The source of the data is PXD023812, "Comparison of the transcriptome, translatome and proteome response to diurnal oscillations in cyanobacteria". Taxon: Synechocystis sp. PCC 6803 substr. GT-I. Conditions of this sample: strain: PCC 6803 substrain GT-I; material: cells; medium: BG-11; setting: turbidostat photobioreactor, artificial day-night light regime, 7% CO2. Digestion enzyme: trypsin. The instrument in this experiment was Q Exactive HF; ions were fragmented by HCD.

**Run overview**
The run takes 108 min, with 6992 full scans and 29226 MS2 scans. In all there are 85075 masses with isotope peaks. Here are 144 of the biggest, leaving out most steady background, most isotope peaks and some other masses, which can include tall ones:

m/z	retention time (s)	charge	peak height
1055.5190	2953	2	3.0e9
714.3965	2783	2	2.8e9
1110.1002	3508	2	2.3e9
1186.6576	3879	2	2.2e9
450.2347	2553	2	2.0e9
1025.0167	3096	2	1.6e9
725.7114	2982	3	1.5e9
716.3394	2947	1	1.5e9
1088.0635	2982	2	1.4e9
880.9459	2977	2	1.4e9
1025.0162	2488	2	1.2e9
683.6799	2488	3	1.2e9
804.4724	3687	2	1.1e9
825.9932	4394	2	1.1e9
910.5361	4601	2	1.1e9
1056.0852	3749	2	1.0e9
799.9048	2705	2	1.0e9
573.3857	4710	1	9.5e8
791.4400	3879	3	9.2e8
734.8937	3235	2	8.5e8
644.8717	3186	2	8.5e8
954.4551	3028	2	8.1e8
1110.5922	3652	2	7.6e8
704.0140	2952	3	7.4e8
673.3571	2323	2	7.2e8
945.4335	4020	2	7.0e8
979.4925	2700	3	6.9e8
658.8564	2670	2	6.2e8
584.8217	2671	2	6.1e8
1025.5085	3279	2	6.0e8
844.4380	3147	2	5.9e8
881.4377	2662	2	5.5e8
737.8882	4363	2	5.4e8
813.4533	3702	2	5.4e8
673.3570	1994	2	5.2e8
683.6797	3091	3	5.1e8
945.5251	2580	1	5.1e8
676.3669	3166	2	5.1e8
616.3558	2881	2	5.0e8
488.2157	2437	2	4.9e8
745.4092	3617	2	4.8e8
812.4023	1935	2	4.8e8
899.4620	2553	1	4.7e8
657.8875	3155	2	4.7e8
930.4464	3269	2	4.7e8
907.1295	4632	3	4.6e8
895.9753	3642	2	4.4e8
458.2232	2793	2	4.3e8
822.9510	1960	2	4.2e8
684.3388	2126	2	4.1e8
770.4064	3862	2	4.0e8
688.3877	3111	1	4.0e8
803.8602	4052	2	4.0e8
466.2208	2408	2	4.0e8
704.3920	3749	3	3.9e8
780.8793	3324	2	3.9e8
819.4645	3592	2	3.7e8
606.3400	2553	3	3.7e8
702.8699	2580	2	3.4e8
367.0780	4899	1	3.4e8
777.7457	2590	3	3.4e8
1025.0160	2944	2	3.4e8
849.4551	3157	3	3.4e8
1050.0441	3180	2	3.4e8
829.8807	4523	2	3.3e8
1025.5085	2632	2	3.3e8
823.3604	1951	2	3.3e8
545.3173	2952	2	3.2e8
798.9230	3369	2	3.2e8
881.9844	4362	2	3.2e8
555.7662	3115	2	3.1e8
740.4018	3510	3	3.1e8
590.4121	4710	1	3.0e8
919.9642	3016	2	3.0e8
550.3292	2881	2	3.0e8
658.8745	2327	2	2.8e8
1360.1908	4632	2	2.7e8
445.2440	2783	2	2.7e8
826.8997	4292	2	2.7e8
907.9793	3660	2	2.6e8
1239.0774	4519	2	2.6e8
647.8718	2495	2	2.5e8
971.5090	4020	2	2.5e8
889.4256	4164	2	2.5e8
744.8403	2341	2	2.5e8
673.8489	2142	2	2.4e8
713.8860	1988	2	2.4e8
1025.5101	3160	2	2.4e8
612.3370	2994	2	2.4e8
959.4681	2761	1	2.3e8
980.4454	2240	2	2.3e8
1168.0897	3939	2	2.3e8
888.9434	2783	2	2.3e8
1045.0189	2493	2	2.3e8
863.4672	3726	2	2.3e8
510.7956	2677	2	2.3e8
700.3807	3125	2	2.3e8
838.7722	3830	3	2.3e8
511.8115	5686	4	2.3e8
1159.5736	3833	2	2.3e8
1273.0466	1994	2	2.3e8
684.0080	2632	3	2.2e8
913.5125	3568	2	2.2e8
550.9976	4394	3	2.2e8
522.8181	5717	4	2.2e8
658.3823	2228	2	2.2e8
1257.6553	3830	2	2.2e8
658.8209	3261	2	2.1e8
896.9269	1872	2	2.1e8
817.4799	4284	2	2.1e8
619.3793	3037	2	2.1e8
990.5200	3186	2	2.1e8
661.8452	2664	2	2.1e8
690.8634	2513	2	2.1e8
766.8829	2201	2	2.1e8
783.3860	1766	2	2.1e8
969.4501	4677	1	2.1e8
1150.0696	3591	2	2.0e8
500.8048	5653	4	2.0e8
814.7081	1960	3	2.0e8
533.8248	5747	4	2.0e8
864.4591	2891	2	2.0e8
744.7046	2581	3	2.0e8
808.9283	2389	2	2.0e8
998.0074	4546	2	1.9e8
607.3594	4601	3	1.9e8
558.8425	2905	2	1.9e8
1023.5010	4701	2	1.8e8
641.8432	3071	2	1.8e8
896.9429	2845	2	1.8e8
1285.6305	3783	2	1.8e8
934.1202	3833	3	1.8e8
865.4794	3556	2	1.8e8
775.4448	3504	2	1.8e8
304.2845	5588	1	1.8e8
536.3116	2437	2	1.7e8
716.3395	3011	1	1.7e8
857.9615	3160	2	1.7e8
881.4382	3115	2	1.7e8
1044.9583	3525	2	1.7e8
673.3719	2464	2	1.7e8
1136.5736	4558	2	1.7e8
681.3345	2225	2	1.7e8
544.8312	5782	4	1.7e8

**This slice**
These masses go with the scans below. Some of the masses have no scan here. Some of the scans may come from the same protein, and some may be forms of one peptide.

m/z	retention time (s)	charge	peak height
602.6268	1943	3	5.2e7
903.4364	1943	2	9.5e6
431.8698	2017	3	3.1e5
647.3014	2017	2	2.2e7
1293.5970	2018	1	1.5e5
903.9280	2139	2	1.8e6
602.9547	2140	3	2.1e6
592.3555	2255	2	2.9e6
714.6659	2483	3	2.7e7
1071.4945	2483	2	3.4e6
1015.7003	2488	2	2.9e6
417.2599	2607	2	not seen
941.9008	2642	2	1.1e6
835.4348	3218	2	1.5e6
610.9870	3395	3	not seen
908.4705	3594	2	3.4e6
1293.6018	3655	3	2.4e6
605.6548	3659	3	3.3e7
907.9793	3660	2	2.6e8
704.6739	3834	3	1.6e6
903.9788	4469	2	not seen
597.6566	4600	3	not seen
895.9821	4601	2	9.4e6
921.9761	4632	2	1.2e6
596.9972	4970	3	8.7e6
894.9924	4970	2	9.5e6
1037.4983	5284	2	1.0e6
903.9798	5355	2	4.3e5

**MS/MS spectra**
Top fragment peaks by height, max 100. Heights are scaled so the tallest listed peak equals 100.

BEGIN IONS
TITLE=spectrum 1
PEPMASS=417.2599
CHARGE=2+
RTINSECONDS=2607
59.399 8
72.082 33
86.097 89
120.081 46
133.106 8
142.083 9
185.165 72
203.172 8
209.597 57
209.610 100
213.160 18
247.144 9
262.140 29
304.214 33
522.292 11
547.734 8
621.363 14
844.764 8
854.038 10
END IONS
Best candidate: LVVFLN(+0.98)K
Estimated confidence: 90%
Fragment assignments:
  72.082 Imm-V
  86.097 Imm-L/I
  120.081 Imm-F
  185.165 a2
  213.160 b2
  247.144 VF internal
  262.140 y2
  522.292 y4
  621.363 y5

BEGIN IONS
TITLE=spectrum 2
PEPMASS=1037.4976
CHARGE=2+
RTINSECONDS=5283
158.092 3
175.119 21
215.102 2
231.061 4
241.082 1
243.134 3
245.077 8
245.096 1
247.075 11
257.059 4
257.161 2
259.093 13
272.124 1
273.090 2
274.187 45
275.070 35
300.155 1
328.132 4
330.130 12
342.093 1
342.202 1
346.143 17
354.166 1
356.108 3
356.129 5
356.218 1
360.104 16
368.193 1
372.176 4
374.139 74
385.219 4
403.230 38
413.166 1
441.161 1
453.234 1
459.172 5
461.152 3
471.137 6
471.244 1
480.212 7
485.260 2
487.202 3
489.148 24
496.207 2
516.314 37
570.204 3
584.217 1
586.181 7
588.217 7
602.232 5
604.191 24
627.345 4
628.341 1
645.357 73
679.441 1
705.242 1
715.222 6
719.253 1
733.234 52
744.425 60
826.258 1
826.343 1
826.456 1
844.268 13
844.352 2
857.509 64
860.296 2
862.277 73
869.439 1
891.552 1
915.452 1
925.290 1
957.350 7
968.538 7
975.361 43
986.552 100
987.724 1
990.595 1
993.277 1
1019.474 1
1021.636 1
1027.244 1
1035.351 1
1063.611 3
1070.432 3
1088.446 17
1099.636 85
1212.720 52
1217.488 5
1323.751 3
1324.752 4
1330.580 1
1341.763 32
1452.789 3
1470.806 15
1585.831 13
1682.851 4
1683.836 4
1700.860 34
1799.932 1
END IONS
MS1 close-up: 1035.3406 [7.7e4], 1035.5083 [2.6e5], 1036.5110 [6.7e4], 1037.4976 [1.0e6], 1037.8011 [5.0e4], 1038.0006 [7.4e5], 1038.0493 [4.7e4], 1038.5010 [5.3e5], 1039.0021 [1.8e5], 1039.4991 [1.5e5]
Best candidate: (+27.99)-DMVDDEELLELVELEVR
Estimated confidence: 85%
Also possible: anything else, 15%
Fragment assignments:
  158.092 y1-NH3
  175.119 y1
  215.102 VD internal
  231.061 DD internal
  241.082 EE-H2O internal
  243.134 EL internal
  245.077 DE internal
  247.075 a2
  257.059 b2-H2O
  257.161 y2-NH3
  259.093 EE internal
  274.187 y2
  275.070 b2
  330.130 VDD internal
  342.093 DDE-H2O internal
  342.202 ELV internal
  346.143 a3
  354.166 EEL-H2O internal
  356.129 b3-H2O
  356.218 ELL internal
  360.104 DDE internal
  372.176 EEL internal
  374.139 b3
  385.219 y3-H2O
  403.230 y3
  459.172 VDDE internal
  471.244 ELVE internal
  485.260 EELL internal
  487.202 DEEL internal
  489.148 DDEE internal
  516.314 y4
  586.181 b5-H2O
  604.191 b5
  627.345 y5-H2O
  645.357 y5
  705.242 a6
  715.222 b6-H2O
  733.234 b6
  744.425 y6
  844.268 b7-H2O
  857.509 y7
  862.277 b7
  957.350 b8-H2O
  968.538 y8-H2O
  975.361 b8
  986.552 y8
  1070.432 b9-H2O
  1088.446 b9
  1099.636 y9
  1212.720 y10
  1217.488 b10
  1323.751 y11-H2O
  1324.752 y11-H2O isotope
  1330.580 b11
  1341.763 y11
  1452.789 y12-H2O
  1470.806 y12
  1585.831 y13
  1682.851 y14-H2O
  1683.836 y14-NH3
  1700.860 y14
  1799.932 y15

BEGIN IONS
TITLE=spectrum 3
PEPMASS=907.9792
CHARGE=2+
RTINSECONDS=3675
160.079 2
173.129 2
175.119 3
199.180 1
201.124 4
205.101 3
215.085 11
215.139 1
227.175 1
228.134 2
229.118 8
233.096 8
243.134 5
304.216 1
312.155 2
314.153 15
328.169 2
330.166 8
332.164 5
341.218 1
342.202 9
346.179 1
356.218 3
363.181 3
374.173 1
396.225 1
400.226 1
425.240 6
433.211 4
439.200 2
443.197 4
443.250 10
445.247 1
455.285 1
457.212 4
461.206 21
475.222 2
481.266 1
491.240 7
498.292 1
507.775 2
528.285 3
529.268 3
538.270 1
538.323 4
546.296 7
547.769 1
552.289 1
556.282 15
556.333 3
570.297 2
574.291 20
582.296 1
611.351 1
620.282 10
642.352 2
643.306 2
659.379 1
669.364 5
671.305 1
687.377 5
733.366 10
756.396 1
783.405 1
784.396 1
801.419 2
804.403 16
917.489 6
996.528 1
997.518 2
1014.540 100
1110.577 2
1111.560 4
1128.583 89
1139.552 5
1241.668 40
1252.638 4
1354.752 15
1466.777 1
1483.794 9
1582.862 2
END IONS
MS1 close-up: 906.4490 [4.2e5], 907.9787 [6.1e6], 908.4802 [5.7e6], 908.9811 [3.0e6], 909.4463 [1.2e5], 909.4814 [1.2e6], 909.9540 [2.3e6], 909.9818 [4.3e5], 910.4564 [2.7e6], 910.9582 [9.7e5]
Best candidate: MTVELINPIAIEQGMR
Estimated confidence: 99%
Fragment assignments:
  173.129 TV-CO internal
  175.119 y1
  199.180 LI-CO internal
  201.124 TV internal
  205.101 a2
  215.085 b2-H2O
  215.139 EL-CO internal
  227.175 LI internal
  228.134 IN internal
  229.118 VE internal
  233.096 b2
  243.134 EL internal
  312.155 TVE-H2O internal
  314.153 b3-H2O
  330.166 TVE internal
  332.164 b3
  341.218 LIN internal
  342.202 VEL internal
  356.218 ELI internal
  363.181 y3
  396.225 NPIA internal
  433.211 a4
  443.197 b4-H2O
  443.250 TVEL internal
  455.285 VELI internal
  461.206 b4
  491.240 y4
  507.775 y9++
  546.296 a5
  556.282 b5-H2O
  574.291 b5
  620.282 y5
  659.379 a6
  669.364 b6-H2O
  687.377 b6
  733.366 y6
  783.405 b7-H2O
  784.396 b7-NH3
  801.419 b7
  804.403 y7
  917.489 y8
  996.528 y9-H2O
  997.518 y9-NH3
  1014.540 y9
  1110.577 y10-H2O
  1111.560 y10-NH3
  1128.583 y10
  1241.668 y11
  1354.752 y12
  1466.777 y13-NH3
  1483.794 y13
  1582.862 y14

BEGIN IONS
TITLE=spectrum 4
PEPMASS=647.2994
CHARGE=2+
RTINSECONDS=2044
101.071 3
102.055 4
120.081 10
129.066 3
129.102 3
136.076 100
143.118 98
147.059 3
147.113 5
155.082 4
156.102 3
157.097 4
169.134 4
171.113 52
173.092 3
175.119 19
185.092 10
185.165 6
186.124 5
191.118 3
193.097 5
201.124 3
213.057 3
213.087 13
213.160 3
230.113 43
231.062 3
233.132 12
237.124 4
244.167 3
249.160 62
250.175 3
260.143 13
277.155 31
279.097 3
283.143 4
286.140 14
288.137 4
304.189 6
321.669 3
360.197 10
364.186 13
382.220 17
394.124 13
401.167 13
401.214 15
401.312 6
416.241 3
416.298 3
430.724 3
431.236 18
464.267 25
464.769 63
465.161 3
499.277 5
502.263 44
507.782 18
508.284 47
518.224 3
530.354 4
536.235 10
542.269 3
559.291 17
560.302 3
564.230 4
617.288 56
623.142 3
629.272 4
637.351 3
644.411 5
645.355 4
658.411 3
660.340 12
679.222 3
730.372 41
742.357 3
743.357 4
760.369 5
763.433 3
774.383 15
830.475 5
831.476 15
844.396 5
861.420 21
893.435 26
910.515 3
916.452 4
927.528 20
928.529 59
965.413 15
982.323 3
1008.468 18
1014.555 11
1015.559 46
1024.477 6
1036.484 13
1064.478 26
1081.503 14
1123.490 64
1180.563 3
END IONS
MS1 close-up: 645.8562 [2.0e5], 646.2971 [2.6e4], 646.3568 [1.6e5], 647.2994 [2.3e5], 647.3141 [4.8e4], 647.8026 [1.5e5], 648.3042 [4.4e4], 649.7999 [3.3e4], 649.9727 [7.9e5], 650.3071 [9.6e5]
Best candidate: AVDDYIDTPER
Estimated confidence: 99%
Fragment assignments:
  102.055 Imm-E
  136.076 Imm-Y
  143.118 a2
  171.113 b2
  175.119 y1
  286.140 b3
  394.124 DDY internal
  401.167 b4
  401.214 y3
  502.263 y4
  536.235 a5
  564.230 b5
  617.288 y5
  730.372 y6
  893.435 y7
  1008.468 y8
  1123.490 y9
Apparently also in the isolation window: YLSPGELDRIK, charge 2, m/z 645.86; its peaks: y1 147.113, b2 277.155, b3 364.186, y3 416.298, y5 644.411, y7 830.475, y8 927.528, y9 1014.555

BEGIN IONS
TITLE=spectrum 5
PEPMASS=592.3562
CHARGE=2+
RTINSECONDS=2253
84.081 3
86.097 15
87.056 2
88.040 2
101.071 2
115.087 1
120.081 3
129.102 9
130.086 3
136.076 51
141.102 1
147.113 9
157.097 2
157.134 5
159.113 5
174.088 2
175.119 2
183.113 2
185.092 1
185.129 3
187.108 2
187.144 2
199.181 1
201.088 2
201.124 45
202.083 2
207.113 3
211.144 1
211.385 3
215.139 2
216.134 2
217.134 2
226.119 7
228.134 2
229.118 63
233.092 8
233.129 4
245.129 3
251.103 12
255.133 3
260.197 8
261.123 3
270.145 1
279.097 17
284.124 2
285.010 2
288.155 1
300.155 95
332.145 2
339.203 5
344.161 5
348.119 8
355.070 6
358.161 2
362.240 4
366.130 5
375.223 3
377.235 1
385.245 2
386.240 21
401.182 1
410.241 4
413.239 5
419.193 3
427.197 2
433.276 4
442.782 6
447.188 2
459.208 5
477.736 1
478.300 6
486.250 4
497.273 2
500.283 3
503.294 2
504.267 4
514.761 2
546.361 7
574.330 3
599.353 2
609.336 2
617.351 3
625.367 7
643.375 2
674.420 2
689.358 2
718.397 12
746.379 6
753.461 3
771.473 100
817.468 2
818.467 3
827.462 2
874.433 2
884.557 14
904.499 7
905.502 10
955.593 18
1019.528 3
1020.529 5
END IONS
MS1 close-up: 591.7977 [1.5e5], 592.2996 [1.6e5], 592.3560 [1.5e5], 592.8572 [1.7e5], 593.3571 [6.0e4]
Best candidate: DLALPQLASKK
Estimated confidence: 99%
Fragment assignments:
  84.081 Imm-K-NH3
  86.097 Imm-L/I
  88.040 a1
  101.071 Imm-Q
  129.102 y1-H2O
  130.086 y1-NH3
  147.113 y1
  157.134 LA-CO internal
  185.129 LA internal
  201.124 a2
  211.144 LP internal
  216.134 SK internal
  226.119 PQ internal
  229.118 b2
  300.155 b3
  339.203 LPQ internal
  362.240 y3
  377.235 y7-H2O++
  385.245 a4
  386.240 y7++
  410.241 ALPQ internal
  413.239 b4
  433.276 y4
  442.782 y8++
  478.300 y9++
  497.273 PQLAS internal
  546.361 y5
  625.367 PQLASK internal
  674.420 y6
  753.461 y7-H2O
  771.473 y7
  884.557 y8
  955.593 y9

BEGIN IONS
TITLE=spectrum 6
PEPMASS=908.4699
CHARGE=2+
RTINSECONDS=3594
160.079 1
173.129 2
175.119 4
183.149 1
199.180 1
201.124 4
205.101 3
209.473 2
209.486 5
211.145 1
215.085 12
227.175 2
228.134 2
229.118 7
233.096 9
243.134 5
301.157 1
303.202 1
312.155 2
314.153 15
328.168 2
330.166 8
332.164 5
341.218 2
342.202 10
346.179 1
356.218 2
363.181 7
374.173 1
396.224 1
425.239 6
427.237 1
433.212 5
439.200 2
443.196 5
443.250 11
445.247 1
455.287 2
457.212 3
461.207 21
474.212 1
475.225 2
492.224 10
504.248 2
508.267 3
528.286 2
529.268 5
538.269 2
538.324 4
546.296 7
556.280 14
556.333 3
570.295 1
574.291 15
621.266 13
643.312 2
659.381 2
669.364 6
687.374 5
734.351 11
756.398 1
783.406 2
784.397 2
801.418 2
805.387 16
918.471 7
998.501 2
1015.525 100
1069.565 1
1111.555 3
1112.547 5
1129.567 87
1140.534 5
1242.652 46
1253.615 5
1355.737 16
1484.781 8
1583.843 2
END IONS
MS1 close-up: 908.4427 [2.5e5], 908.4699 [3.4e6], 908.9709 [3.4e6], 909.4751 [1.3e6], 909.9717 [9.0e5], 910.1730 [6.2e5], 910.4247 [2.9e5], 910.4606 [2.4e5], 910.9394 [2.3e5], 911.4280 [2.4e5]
Against scan 3, the neutral mass is about 0.98 Da heavier. The peaks in common include that scan's b2, b3, b4, b5, b6, b7, y1 and y3. Shifted by that mass: scan 3's y4 to 492.224, y5 to 621.266, y6 to 734.351, y7 to 805.387, y8 to 918.471.
Best candidate: MTVELINPIAIEQ(+0.98)GMR
Estimated confidence: 99%
Fragment assignments:
  173.129 TV-CO internal
  175.119 y1
  183.149 PI-CO internal
  199.180 LI-CO internal
  201.124 TV internal
  205.101 a2
  211.145 PI internal
  215.085 b2-H2O
  227.175 LI internal
  228.134 IN internal
  229.118 VE internal
  233.096 b2
  243.134 EL internal
  312.155 TVE-H2O internal
  314.153 b3-H2O
  330.166 TVE internal
  332.164 b3
  341.218 LIN internal
  342.202 VEL internal
  356.218 ELI internal
  363.181 y3
  396.224 NPIA internal
  433.212 a4
  443.196 b4-H2O
  443.250 TVEL internal
  455.287 VELI internal
  461.207 b4
  474.212 y4-H2O
  492.224 y4
  508.267 y9++
  546.296 a5
  556.280 b5-H2O
  574.291 b5
  621.266 y5
  659.381 a6
  669.364 b6-H2O
  687.374 b6
  734.351 y6
  783.406 b7-H2O
  784.397 b7-NH3
  801.418 b7
  805.387 y7
  918.471 y8
  998.501 y9-NH3
  1015.525 y9
  1111.555 y10-H2O
  1112.547 y10-NH3
  1129.567 y10
  1242.652 y11
  1355.737 y12
  1484.781 y13
  1583.843 y14

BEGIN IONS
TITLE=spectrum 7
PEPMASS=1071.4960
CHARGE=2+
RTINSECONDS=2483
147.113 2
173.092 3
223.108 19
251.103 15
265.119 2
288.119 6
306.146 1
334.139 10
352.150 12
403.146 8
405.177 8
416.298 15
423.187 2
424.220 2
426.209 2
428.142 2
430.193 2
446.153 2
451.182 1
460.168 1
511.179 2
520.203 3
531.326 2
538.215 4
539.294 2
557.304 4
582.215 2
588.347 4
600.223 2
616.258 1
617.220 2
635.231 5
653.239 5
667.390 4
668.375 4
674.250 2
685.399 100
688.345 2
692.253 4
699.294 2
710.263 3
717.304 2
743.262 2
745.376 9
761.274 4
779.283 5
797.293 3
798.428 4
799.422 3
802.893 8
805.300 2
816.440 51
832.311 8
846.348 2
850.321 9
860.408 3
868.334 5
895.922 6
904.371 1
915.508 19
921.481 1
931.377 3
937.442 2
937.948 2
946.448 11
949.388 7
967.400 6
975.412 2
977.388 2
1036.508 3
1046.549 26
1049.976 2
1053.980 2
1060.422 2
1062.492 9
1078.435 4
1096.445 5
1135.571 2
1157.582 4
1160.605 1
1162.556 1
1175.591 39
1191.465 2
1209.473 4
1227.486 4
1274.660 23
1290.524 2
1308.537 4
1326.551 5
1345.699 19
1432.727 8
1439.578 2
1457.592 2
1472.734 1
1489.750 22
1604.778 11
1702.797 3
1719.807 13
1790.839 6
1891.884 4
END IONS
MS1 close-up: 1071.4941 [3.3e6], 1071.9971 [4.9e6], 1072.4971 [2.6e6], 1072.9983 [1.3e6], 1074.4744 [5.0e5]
Best candidate: SYTADDGSAVEMVMPGDRIK
Estimated confidence: 99%
Fragment assignments:
  147.113 y1
  173.092 TA internal
  223.108 a2
  251.103 b2
  265.119 YT internal
  288.119 TAD internal
  334.139 b3-H2O
  352.150 b3
  403.146 TADD internal
  405.177 b4-H2O
  416.298 y3
  423.187 b4
  426.209 PGDR internal
  451.182 YTAD internal
  520.203 b5-H2O
  531.326 y4
  538.215 b5
  539.294 PGDRI internal
  588.347 y5
  635.231 b6-H2O
  653.239 b6
  667.390 y6-H2O
  668.375 y6-NH3
  685.399 y6
  692.253 b7-H2O
  710.263 b7
  745.376 y14++
  779.283 b8-H2O
  797.293 b8
  798.428 y7-H2O
  802.893 y15++
  816.440 y7
  850.321 b9-H2O
  860.408 y16++
  868.334 b9
  895.922 y17++
  915.508 y8
  937.442 y18-H2O++
  937.948 y18-H2O++ isotope
  946.448 y18++
  949.388 b10-H2O
  967.400 b10
  1046.549 y9
  1062.492 precursor-H2O++
  1078.435 b11-H2O
  1096.445 b11
  1157.582 y10-H2O
  1175.591 y10
  1209.473 b12-H2O
  1227.486 b12
  1274.660 y11
  1308.537 b13-H2O
  1326.551 b13
  1345.699 y12
  1432.727 y13
  1439.578 b14-H2O
  1457.592 b14
  1472.734 y14-NH3
  1489.750 y14
  1604.778 y15
  1719.807 y16
  1790.839 y17
  1891.884 y18

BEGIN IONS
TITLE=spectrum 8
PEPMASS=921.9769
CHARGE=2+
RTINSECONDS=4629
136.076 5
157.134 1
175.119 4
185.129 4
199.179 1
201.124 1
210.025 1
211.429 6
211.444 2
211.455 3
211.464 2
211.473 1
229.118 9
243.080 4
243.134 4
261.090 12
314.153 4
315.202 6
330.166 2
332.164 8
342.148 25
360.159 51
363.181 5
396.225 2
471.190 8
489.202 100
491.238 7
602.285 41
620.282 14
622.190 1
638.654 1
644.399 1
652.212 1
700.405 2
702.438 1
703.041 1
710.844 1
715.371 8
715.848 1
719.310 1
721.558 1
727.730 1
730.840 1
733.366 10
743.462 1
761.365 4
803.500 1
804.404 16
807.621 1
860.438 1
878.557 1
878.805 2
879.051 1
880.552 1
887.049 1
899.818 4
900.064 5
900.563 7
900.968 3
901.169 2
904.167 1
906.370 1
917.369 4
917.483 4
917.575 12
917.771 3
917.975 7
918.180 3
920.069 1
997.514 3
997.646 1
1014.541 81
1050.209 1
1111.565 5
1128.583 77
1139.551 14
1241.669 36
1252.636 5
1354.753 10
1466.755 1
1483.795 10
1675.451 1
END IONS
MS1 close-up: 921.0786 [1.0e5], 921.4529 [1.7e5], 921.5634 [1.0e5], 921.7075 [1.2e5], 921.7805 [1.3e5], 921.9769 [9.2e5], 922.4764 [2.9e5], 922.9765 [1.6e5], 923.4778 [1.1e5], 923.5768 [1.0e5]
Relative to scan 3, the neutral mass is about 28.00 Da heavier. Recurring here: that scan's y6, y7, y8, y9, y10, y11, y12 and y13. Shifted by that mass: that scan's b2 to 261.090, b3 to 360.159, b4 to 489.202, b5 to 602.285, b6 to 715.371.
Best candidate: (+27.99)-MTVELINPIAIEQGMR
Estimated confidence: 80%
Also possible: MT(+27.99)VELINPIAIEQGMR, 10%
Fragment assignments for the leading candidate:
  157.134 IA-CO internal
  175.119 y1
  185.129 IA internal
  201.124 TV internal
  229.118 VE internal
  243.080 b2-H2O
  243.134 EL internal
  261.090 b2
  330.166 TVE internal
  332.164 a3
  342.148 b3-H2O
  360.159 b3
  363.181 y3
  396.225 NPIA internal
  471.190 b4-H2O
  489.202 b4
  491.238 y4
  602.285 b5
  620.282 y5
  715.371 b6
  733.366 y6
  804.404 y7
  917.483 y8
  997.514 y9-NH3
  1014.541 y9
  1111.565 y10-NH3
  1128.583 y10
  1241.669 y11
  1354.753 y12
  1466.755 y13-NH3
  1483.795 y13

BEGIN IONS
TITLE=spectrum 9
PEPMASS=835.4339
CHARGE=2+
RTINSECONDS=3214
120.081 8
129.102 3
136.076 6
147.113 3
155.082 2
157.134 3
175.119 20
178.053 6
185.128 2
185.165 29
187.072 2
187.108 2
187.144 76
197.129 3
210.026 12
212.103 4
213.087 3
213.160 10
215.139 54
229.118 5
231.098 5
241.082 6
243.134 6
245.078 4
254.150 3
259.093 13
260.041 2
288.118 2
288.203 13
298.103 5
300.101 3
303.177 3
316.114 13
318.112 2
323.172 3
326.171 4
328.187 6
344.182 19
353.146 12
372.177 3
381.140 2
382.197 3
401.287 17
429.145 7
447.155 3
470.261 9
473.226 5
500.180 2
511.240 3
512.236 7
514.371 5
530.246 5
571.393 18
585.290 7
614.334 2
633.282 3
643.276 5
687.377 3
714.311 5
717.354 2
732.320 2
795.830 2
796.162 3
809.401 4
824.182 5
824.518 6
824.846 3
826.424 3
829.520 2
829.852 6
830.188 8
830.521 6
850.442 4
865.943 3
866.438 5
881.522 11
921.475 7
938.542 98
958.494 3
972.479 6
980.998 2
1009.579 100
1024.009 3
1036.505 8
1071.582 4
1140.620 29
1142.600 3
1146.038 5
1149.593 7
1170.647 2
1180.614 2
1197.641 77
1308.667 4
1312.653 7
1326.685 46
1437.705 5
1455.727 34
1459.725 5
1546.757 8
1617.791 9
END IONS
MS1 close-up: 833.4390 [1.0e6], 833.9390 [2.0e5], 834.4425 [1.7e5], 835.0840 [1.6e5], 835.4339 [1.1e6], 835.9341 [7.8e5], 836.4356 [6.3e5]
Best candidate: TLEEGMAGD(-18.01)NVGLLLR
Estimated confidence: 85%
Also possible: anything else, 15%
Fragment assignments:
  175.119 y1
  187.072 EG internal
  187.144 a2
  197.129 b2-H2O
  215.139 b2
  231.098 EE-CO internal
  241.082 EE-H2O internal
  243.134 LE internal
  259.093 EE internal
  288.203 y2
  298.103 EEG-H2O internal
  300.101 EGM-H2O internal
  316.114 EEG internal
  318.112 EGM internal
  326.171 b3-H2O
  344.182 b3
  372.177 LEE internal
  401.287 y3
  447.155 EEGM internal
  473.226 b4
  512.236 b5-H2O
  514.371 y4
  530.246 b5
  571.393 y5
  643.276 b6-H2O
  714.311 b7-H2O
  732.320 b7
  826.424 precursor-H2O++
  881.522 y8
  938.542 y9
  1009.579 y10
  1140.620 y11
  1180.614 y12-NH3
  1197.641 y12
  1308.667 y13-H2O
  1326.685 y13
  1437.705 y14-H2O
  1455.727 y14

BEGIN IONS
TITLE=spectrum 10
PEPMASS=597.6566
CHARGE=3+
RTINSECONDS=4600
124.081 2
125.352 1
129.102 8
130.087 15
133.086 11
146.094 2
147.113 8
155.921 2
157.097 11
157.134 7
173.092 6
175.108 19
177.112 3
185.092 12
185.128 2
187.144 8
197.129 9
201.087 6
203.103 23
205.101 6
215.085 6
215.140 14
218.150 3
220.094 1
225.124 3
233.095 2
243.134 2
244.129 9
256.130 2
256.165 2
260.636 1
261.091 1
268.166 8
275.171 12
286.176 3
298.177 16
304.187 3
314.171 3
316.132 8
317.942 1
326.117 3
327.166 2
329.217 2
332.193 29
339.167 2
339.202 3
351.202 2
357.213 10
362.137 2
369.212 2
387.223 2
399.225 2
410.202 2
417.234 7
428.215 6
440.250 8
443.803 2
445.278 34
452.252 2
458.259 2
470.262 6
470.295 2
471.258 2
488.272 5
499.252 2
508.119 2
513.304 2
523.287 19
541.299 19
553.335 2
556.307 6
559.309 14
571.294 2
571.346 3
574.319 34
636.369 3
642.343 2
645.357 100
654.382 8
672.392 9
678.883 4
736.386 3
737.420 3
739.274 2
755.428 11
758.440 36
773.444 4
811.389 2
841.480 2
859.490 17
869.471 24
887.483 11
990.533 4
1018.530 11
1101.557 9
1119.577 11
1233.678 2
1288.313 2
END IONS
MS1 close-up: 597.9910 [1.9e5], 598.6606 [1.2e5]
Best candidate: TTLTAAITMT(+27.99)LAELGGAK
Estimated confidence: 85%
Also possible: anything else, 15%
Fragment assignments:
  129.102 y1-H2O
  130.087 y1-NH3
  147.113 y1
  157.134 AI-CO internal
  173.092 TA internal
  175.108 a2
  185.092 b2-H2O
  185.128 AI internal
  187.144 TL-CO internal
  197.129 TL-H2O internal
  201.087 AE internal
  203.103 b2
  205.101 TM-CO internal
  215.085 TM-H2O internal
  215.140 TL internal
  218.150 y2
  225.124 T(+27.99)L-H2O internal
  233.095 TM internal
  243.134 T(+27.99)L internal
  244.129 TAA internal
  256.165 AAI internal
  261.091 MT(+27.99) internal
  268.166 LTA-H2O internal
  275.171 y3
  286.176 LTA internal
  298.177 b3-H2O
  314.171 T(+27.99)LA internal
  332.193 y4
  357.213 LTAA internal
  362.137 TMT(+27.99) internal
  387.223 TLTA internal
  399.225 b4-H2O
  417.234 b4
  445.278 y5
  470.262 b5-H2O
  488.272 b5
  541.299 b6-H2O
  556.307 y6-H2O
  559.309 b6
  574.319 y6
  645.357 y7
  654.382 b7-H2O
  672.392 b7
  755.428 b8-H2O
  758.440 y8
  773.444 b8
  869.471 y9-H2O
  887.483 y9
  1018.530 y10
  1101.557 y11-H2O
  1119.577 y11

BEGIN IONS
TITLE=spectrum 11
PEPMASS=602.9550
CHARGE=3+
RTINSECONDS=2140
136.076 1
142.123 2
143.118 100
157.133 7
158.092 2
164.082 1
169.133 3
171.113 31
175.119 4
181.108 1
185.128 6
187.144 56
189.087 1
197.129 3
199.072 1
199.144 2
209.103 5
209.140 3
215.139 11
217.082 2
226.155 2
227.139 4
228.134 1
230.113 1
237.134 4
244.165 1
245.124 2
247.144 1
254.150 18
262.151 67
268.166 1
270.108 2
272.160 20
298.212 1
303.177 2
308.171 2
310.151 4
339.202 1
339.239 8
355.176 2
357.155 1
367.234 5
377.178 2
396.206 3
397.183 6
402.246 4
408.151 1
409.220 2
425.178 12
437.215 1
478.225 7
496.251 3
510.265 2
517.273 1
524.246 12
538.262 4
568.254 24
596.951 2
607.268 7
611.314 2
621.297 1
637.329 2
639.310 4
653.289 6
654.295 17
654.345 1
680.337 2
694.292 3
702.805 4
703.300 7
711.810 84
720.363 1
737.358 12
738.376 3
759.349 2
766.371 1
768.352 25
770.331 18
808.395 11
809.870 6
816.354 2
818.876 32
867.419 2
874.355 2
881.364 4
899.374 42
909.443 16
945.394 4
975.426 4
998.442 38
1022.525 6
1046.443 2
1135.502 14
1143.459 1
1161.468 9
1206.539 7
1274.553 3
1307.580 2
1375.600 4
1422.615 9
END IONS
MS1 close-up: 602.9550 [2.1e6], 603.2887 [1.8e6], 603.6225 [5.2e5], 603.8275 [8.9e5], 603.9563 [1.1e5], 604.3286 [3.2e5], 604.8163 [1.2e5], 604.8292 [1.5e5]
Best candidate: GITIN(+0.98)TAHVEYETDSR
Estimated confidence: 99%
Fragment assignments:
  136.076 Imm-Y
  143.118 a2
  158.092 y1-NH3
  171.113 b2
  175.119 y1
  181.108 AH-CO internal
  187.144 IT-CO internal
  189.087 N(+0.98)T-CO internal
  197.129 IT-H2O internal
  199.072 N(+0.98)T-H2O internal
  209.103 AH internal
  209.140 HV-CO internal
  215.139 IT internal
  217.082 N(+0.98)T internal
  237.134 HV internal
  244.165 a3
  245.124 y2-NH3
  254.150 b3-H2O
  262.151 y2
  272.160 b3
  308.171 AHV internal
  310.151 TAH internal
  367.234 b4-H2O
  377.178 y3
  396.206 b8-H2O++
  409.220 TAHV internal
  425.178 N(+0.98)TAH internal
  437.215 AHVE internal
  478.225 y4
  510.265 b10-H2O++
  568.254 y9++
  596.951 precursor-H2O+++
  607.268 y5
  654.295 y11++
  654.345 b7-H2O
  702.805 y12-H2O++
  703.300 y12-NH3++
  711.810 y12++
  759.349 y13-H2O++
  768.352 y13++
  770.331 y6
  809.870 y14-H2O++
  818.876 y14++
  881.364 y7-H2O
  899.374 y7
  998.442 y8
  1135.502 y9
  1206.539 y10
  1307.580 y11
  1422.615 y12

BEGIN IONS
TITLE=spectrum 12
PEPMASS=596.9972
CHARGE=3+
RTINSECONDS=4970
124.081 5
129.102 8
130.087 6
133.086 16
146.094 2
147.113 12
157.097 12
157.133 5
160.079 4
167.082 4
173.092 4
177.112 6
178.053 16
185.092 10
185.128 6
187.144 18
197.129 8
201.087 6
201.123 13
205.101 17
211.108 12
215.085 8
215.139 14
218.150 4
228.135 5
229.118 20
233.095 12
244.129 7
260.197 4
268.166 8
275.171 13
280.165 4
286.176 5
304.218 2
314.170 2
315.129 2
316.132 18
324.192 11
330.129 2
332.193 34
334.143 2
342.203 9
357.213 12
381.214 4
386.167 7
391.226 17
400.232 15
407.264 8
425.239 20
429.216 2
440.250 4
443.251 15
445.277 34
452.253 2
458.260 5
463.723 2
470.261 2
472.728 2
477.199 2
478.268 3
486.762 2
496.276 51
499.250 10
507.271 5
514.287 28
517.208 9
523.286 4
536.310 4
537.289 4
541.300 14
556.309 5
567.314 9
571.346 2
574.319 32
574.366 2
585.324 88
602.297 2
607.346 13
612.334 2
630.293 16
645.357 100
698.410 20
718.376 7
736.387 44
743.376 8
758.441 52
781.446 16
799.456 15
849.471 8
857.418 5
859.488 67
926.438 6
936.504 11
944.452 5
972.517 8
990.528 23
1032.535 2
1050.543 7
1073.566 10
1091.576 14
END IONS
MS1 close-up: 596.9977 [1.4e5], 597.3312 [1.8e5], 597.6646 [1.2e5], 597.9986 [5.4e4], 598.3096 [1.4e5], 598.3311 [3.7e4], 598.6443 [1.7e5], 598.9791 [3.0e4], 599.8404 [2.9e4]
Relative to scan 10, the neutral mass is about 1.98 Da lighter. The peaks in common include that scan's y1, y2, y3, y4, y5, y6, y7 and y8.
Best candidate: (+26.02)-TTLTAAITMTLAELGGAK
Estimated confidence: 90%
Fragment assignments:
  129.102 y1-H2O
  130.087 y1-NH3
  147.113 y1
  157.133 AI-CO internal
  173.092 TA internal
  185.128 AI internal
  187.144 TL-CO internal
  197.129 TL-H2O internal
  201.087 AE internal
  201.123 a2
  205.101 TM-CO internal
  211.108 b2-H2O
  215.085 TM-H2O internal
  215.139 TL internal
  218.150 y2
  228.135 LGG internal
  229.118 b2
  233.095 TM internal
  244.129 TAA internal
  268.166 LTA-H2O internal
  275.171 y3
  286.176 LTA internal
  314.170 LAE internal
  316.132 TMT-H2O internal
  324.192 b3-H2O
  332.193 y4
  334.143 TMT internal
  342.203 b3
  357.213 LTAA internal
  425.239 b4-H2O
  443.251 b4
  445.277 y5
  486.762 y10-H2O++
  496.276 b5-H2O
  514.287 b5
  537.289 y11-H2O++
  556.309 y6-H2O
  567.314 b6-H2O
  574.319 y6
  585.324 b6
  645.357 y7
  698.410 b7
  758.441 y8
  781.446 b8-H2O
  799.456 b8
  859.488 y9
  972.517 y10-H2O
  990.528 y10
  1073.566 y11-H2O
  1091.576 y11

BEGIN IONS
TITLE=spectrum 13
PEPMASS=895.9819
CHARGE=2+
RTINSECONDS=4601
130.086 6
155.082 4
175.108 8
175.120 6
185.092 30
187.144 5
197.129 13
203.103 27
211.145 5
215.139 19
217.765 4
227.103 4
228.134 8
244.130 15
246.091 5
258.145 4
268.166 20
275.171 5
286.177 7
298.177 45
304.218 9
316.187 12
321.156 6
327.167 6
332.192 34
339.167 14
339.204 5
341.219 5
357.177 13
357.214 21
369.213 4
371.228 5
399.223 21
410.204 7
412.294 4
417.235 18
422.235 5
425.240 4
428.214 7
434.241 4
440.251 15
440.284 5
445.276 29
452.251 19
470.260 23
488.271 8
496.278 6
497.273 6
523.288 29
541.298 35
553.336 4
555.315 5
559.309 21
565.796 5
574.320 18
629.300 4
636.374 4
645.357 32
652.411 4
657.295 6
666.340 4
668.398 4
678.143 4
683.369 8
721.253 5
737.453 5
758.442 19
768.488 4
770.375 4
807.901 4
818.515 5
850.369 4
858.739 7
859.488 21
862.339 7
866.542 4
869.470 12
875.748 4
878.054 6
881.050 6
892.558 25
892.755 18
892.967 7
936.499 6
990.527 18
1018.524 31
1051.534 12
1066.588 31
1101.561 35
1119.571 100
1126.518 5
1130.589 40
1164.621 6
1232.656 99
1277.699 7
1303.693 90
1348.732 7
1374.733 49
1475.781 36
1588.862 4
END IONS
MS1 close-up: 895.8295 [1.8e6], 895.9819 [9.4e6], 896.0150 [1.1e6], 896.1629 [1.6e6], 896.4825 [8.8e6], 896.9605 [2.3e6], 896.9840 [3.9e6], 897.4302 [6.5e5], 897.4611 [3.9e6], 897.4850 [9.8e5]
Same neutral mass as scan 10, in a different charge state and at about the same time. A modification may sit on another residue here, which would move the fragments between the two sites. The peaks in common include scan 10's b6, y3, y4, y5, y6, y7, y8 and y11.
Best candidate: TTLTAAIT(+27.99)MTLAELGGAK
Estimated confidence: 85%
Also possible: anything else, 15%
Fragment assignments:
  130.086 y1-NH3
  175.108 a2
  185.092 b2-H2O
  187.144 TL-CO internal
  197.129 TL-H2O internal
  203.103 b2
  215.139 TL internal
  228.134 LGG internal
  244.130 TAA internal
  258.145 y3-NH3
  268.166 LTA-H2O internal
  275.171 y3
  286.177 LTA internal
  298.177 b3-H2O
  316.187 b3
  332.192 y4
  357.177 ELGG internal
  357.214 LTAA internal
  399.223 b4-H2O
  417.235 b4
  445.276 y5
  470.260 b5-H2O
  488.271 b5
  541.298 b6-H2O
  559.309 b6
  574.320 y6
  645.357 y7
  758.442 y8
  859.488 y9
  990.527 y10
  1101.561 y11-H2O
  1119.571 y11
  1232.656 y12
  1303.693 y13
  1374.733 y14
  1475.781 y15
  1588.862 y16

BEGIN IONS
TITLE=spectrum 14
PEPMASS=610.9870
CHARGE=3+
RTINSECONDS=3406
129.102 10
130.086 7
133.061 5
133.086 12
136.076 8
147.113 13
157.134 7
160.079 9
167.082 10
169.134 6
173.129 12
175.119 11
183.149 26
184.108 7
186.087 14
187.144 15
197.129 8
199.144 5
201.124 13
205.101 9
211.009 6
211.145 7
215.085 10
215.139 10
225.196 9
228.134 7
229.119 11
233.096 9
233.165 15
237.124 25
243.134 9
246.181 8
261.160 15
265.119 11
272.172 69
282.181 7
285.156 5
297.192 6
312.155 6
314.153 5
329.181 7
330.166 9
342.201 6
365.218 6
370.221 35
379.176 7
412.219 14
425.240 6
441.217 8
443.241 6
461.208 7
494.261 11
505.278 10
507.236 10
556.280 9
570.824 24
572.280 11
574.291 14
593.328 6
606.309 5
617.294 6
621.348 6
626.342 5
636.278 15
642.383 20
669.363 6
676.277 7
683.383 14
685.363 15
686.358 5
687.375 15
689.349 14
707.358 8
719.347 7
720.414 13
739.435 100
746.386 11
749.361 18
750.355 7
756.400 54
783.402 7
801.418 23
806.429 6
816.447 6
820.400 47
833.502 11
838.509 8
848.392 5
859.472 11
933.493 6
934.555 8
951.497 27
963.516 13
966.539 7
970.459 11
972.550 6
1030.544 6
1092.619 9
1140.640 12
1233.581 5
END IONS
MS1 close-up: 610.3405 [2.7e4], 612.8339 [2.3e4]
Relative to scan 3, the neutral mass is about 16.00 Da heavier. Shared peaks include that scan's b2, b4, b5, b6, b7 and y1. Moved by the same mass: scan 3's y3 to 379.176, y4 to 507.236, y5 to 636.278, y6 to 749.361, y7 to 820.400.
Best candidate: MTVELINPIAIEQGM(+15.99)R
Estimated confidence: 99%
Fragment assignments:
  175.119 y1
  205.101 a2
  215.085 b2-H2O
  233.096 b2
  314.153 b3-H2O
  379.176 y3
  461.208 b4
  507.236 y4
  556.280 b5-H2O
  572.280 y5-CH4SO
  574.291 b5
  636.278 y5
  669.363 b6-H2O
  685.363 y6-CH4SO
  687.375 b6
  749.361 y6
  756.400 y7-CH4SO
  783.402 b7-H2O
  801.418 b7
  820.400 y7
  966.539 y9-CH4SO
  1030.544 y9

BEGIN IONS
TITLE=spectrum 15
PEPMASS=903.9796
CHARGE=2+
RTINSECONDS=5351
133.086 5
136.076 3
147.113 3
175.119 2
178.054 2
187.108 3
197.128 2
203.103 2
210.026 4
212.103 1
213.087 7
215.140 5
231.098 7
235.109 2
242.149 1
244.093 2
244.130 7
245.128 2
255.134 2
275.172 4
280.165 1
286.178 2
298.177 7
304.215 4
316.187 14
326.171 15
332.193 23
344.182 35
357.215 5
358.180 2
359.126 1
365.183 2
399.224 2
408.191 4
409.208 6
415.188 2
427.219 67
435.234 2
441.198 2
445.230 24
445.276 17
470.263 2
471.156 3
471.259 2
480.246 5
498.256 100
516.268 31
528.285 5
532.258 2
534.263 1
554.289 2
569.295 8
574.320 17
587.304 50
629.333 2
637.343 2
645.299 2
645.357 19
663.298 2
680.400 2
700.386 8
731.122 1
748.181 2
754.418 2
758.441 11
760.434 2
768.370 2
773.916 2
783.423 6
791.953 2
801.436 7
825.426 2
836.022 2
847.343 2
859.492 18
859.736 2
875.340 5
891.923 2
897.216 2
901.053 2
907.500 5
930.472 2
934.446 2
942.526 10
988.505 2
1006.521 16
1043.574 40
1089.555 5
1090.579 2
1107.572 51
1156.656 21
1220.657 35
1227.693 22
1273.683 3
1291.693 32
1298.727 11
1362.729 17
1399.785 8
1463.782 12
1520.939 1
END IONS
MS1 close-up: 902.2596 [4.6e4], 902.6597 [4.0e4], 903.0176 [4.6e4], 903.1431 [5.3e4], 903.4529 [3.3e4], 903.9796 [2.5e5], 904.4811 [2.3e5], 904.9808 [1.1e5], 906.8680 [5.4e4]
Compared with scan 13, the neutral mass is about 16.00 Da heavier. Recurring here: scan 13's y3, y4, y5, y6, y7, y8 and y9. Moved by the same mass: scan 13's y10 to 1006.521.
Best candidate: (+27.99)-TTLTAAITM(+15.99)TLAELGGAK
Estimated confidence: 75%
Also possible: T(+27.99)TLTAAITM(+15.99)TLAELGGAK, 5%; TT(+27.99)LTAAITM(+15.99)TLAELGGAK, 5%
Fragment assignments for the leading candidate:
  147.113 y1
  197.128 TL-H2O internal
  203.103 a2
  213.087 b2-H2O
  215.140 TL internal
  231.098 b2
  244.130 TAA internal
  275.172 y3
  286.178 LTA internal
  316.187 a3
  326.171 b3-H2O
  332.193 y4
  344.182 b3
  357.215 LTAA internal
  427.219 b4-H2O
  445.230 b4
  445.276 y5
  498.256 b5-H2O
  516.268 b5
  554.289 y11++
  569.295 b6-H2O
  574.320 y6
  587.304 b6
  637.343 y13-H2O++
  645.357 y7
  700.386 b7
  758.441 y8
  783.423 b8-H2O
  801.436 b8
  859.492 y9
  942.526 y10-CH4SO
  988.505 y10-H2O
  1006.521 y10
  1043.574 y11-CH4SO
  1089.555 y11-H2O
  1107.572 y11
  1156.656 y12-CH4SO
  1220.657 y12
  1227.693 y13-CH4SO
  1273.683 y13-H2O
  1291.693 y13
  1298.727 y14-CH4SO
  1362.729 y14
  1399.785 y15-CH4SO
  1463.782 y15

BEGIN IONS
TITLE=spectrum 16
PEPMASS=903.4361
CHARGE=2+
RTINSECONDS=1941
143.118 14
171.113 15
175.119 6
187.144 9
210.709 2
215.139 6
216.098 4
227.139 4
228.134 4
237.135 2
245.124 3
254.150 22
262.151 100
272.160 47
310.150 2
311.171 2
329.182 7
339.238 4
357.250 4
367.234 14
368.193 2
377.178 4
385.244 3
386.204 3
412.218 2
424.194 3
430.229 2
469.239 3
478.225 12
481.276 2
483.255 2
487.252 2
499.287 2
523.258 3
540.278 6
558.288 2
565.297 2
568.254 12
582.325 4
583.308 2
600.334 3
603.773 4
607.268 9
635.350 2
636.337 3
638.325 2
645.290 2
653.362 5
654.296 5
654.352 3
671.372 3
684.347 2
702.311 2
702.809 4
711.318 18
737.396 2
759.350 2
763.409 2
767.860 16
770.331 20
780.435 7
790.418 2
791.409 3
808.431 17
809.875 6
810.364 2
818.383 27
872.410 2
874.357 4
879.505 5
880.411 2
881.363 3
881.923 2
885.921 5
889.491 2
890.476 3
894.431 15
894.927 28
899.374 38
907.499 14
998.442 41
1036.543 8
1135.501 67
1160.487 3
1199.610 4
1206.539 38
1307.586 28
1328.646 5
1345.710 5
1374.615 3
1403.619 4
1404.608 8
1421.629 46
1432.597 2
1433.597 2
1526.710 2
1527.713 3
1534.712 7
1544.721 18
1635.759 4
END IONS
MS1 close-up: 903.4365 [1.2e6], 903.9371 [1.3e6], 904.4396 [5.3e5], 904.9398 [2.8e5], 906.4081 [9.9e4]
Against scan 11, the neutral mass is about 0.99 Da lighter. Shared peaks include scan 11's y6, y7, y8, y9, y9++, y10, y11 and y11++. Moved by the same mass, divided by the ion's charge: scan 11's y12 to 1421.629, y12++ to 711.318, y13++ to 767.860, y14++ to 818.383.
Best candidate: GITINTAHVEYETDSR
Estimated confidence: 99%
Fragment assignments:
  143.118 a2
  171.113 b2
  175.119 y1
  187.144 IT-CO internal
  215.139 IT internal
  216.098 NT internal
  228.134 IN internal
  237.135 HV internal
  245.124 y2-NH3
  254.150 b3-H2O
  262.151 y2
  272.160 b3
  310.150 TAH internal
  311.171 TIN-H2O internal
  329.182 TIN internal
  357.250 a4
  367.234 b4-H2O
  377.178 y3
  385.244 b4
  424.194 NTAH internal
  430.229 TINT internal
  478.225 y4
  481.276 b5-H2O
  499.287 b5
  568.254 y9++
  582.325 b6-H2O
  583.308 b6-NH3
  600.334 b6
  603.773 y10++
  607.268 y5
  645.290 y11-H2O++
  653.362 b7-H2O
  654.296 y11++
  671.372 b7
  702.311 y12-H2O++
  702.809 y12-NH3++
  711.318 y12++
  759.350 y13-NH3++
  767.860 y13++
  770.331 y6
  780.435 a8
  790.418 b8-H2O
  791.409 b8-NH3
  808.431 b8
  809.875 y14-NH3++
  818.383 y14++
  879.505 a9
  881.363 y7-H2O
  889.491 b9-H2O
  890.476 b9-NH3
  894.431 precursor-H2O++
  894.927 precursor-NH3++
  899.374 y7
  907.499 b9
  998.442 y8
  1036.543 b10
  1135.501 y9
  1199.610 b11
  1206.539 y10
  1307.586 y11
  1328.646 b12
  1403.619 y12-H2O
  1404.608 y12-NH3
  1421.629 y12
  1526.710 b14-H2O
  1527.713 b14-H2O isotope
  1534.712 y13
  1544.721 b14
  1635.759 y14

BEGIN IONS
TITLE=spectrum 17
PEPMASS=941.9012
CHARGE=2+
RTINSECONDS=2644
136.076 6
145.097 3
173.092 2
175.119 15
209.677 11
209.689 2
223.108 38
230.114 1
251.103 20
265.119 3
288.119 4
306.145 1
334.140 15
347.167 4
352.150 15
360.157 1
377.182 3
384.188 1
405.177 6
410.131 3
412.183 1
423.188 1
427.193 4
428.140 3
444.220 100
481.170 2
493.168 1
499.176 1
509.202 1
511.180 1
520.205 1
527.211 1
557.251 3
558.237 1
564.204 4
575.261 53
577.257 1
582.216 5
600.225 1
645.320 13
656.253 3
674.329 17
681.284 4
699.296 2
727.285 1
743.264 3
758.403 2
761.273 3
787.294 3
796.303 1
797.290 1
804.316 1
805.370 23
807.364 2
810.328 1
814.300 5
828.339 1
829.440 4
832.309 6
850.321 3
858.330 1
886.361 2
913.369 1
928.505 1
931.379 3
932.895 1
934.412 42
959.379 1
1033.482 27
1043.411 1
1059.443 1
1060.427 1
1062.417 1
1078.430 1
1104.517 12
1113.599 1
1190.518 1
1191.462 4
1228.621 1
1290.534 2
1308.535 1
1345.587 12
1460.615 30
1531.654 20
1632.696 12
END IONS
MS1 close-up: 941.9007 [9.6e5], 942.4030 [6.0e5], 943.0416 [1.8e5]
Compared with scan 7, the neutral mass is about 259.19 Da lighter. Recurring here: scan 7's b2, b3 and b4. Moved by the same mass: scan 7's y15 to 1345.587 (y13 here), y16 to 1460.615 (y14 here), y17 to 1531.654 (y15 here), y18 to 1632.696 (y16 here).
Best candidate: SYTADD(-18.01)GSAVEMVMPGDR
Estimated confidence: 75%
Also possible: SYTADDGS(-18.01)AVEMVMPGDR, 10%; anything else, 15%
Fragment assignments for the leading candidate:
  136.076 Imm-Y
  145.097 TA-CO internal
  173.092 TA internal
  175.119 y1
  223.108 a2
  251.103 b2
  265.119 YT internal
  288.119 TAD internal
  334.140 b3-H2O
  347.167 y3
  352.150 b3
  360.157 VEM internal
  405.177 b4-H2O
  423.188 b4
  427.193 y4-NH3
  444.220 y4
  520.205 b5-H2O
  557.251 y5-H2O
  558.237 y5-NH3
  575.261 y5
  674.329 y6
  761.273 b8-H2O
  805.370 y7
  832.309 b9-H2O
  850.321 b9
  931.379 b10-H2O
  932.895 precursor-H2O++
  934.412 y8
  1033.482 y9
  1060.427 b11-H2O
  1078.430 b11
  1104.517 y10
  1191.462 b12-H2O
  1290.534 b13-H2O
  1308.535 b13
  1345.587 y13
  1460.615 y14
  1531.654 y15
  1632.696 y16

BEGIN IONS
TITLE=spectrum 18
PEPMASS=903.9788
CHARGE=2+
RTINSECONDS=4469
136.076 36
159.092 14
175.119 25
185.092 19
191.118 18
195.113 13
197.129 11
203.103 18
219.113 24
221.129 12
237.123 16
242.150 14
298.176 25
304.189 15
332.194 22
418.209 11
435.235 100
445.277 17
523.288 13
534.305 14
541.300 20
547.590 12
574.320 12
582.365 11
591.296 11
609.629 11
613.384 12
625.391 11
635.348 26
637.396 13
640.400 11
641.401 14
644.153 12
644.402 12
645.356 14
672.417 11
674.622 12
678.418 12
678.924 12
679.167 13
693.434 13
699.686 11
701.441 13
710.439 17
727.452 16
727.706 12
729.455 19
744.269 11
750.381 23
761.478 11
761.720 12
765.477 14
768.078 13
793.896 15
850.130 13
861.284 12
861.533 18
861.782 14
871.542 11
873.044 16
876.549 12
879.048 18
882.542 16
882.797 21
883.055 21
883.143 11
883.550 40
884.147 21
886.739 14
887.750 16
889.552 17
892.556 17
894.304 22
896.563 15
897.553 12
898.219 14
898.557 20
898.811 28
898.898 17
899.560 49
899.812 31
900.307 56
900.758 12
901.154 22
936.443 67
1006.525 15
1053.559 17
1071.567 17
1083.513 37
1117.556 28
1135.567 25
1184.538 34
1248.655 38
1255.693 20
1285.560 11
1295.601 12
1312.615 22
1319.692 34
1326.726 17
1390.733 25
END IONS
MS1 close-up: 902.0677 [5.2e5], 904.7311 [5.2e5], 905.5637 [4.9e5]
Relative to scan 13, this peptide measures about 15.99 Da heavier. The peaks in common include scan 13's b2, y4, y5, y6 and y7. Shifted by that mass: that scan's y10 to 1006.525, y11 to 1135.567, y12 to 1248.655, y13 to 1319.692, y14 to 1390.733.
Best candidate: TTLTAAIT(+27.99)M(+15.99)TLAELGGAK
Estimated confidence: 85%
Also possible: anything else, 15%
Fragment assignments:
  185.092 b2-H2O
  203.103 b2
  298.176 b3-H2O
  332.194 y4
  445.277 y5
  541.300 b6-H2O
  574.320 y6
  645.356 y7
  1006.525 y10
  1071.567 y11-CH4SO
  1117.556 y11-H2O
  1135.567 y11
  1248.655 y12
  1255.693 y13-CH4SO
  1319.692 y13
  1326.726 y14-CH4SO
  1390.733 y14

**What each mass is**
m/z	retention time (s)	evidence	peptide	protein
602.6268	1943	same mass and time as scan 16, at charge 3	GITINTAHVEYETDSR	tuf
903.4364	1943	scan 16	GITINTAHVEYETDSR	tuf
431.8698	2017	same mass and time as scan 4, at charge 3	AVDDYIDTPER	tuf
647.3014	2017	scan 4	AVDDYIDTPER	tuf
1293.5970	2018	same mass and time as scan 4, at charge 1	AVDDYIDTPER	tuf
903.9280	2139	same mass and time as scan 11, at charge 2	GITIN(+0.98)TAHVEYETDSR	tuf
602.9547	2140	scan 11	GITIN(+0.98)TAHVEYETDSR	tuf
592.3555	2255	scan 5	DLALPQLASKK	psaK2
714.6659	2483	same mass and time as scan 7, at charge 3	SYTADDGSAVEMVMPGDRIK	tuf
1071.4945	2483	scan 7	SYTADDGSAVEMVMPGDRIK	tuf
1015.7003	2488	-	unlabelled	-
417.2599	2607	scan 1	LVVFLN(+0.98)K	tuf
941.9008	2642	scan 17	SYTADD(-18.01)GSAVEMVMPGDR (site uncertain)	tuf
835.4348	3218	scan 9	TLEEGMAGD(-18.01)NVGLLLR	tuf
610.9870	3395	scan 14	MTVELINPIAIEQGM(+15.99)R	tuf
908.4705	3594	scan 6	MTVELINPIAIEQ(+0.98)GMR	tuf
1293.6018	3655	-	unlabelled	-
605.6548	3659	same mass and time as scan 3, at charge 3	MTVELINPIAIEQGMR	tuf
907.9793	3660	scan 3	MTVELINPIAIEQGMR	tuf
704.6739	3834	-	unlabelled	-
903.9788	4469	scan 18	TTLTAAIT(+27.99)M(+15.99)TLAELGGAK	tuf
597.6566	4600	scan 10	TTLTAAITMT(+27.99)LAELGGAK	tuf
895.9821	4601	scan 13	TTLTAAIT(+27.99)MTLAELGGAK	tuf
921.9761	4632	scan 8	(+27.99)-MTVELINPIAIEQGMR (site uncertain)	tuf
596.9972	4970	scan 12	(+26.02)-TTLTAAITMTLAELGGAK	tuf
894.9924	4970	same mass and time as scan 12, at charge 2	(+26.02)-TTLTAAITMTLAELGGAK	tuf
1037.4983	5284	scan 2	(+27.99)-DMVDDEELLELVELEVR	tuf
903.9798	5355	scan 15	(+27.99)-TTLTAAITM(+15.99)TLAELGGAK (site uncertain)	tuf

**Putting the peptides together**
- Scans 1, 2, 3, 4, 6, 7, 8, 9, 10, 11, 12, 13, 14, 15, 16, 17 and 18: 9 peptides of Elongation factor Tu (tuf, P74227). These scans cover residues 26-43, 60-75, 131-137, 139-155, 195-205, 265-280 and 344-379 of its 399 residues.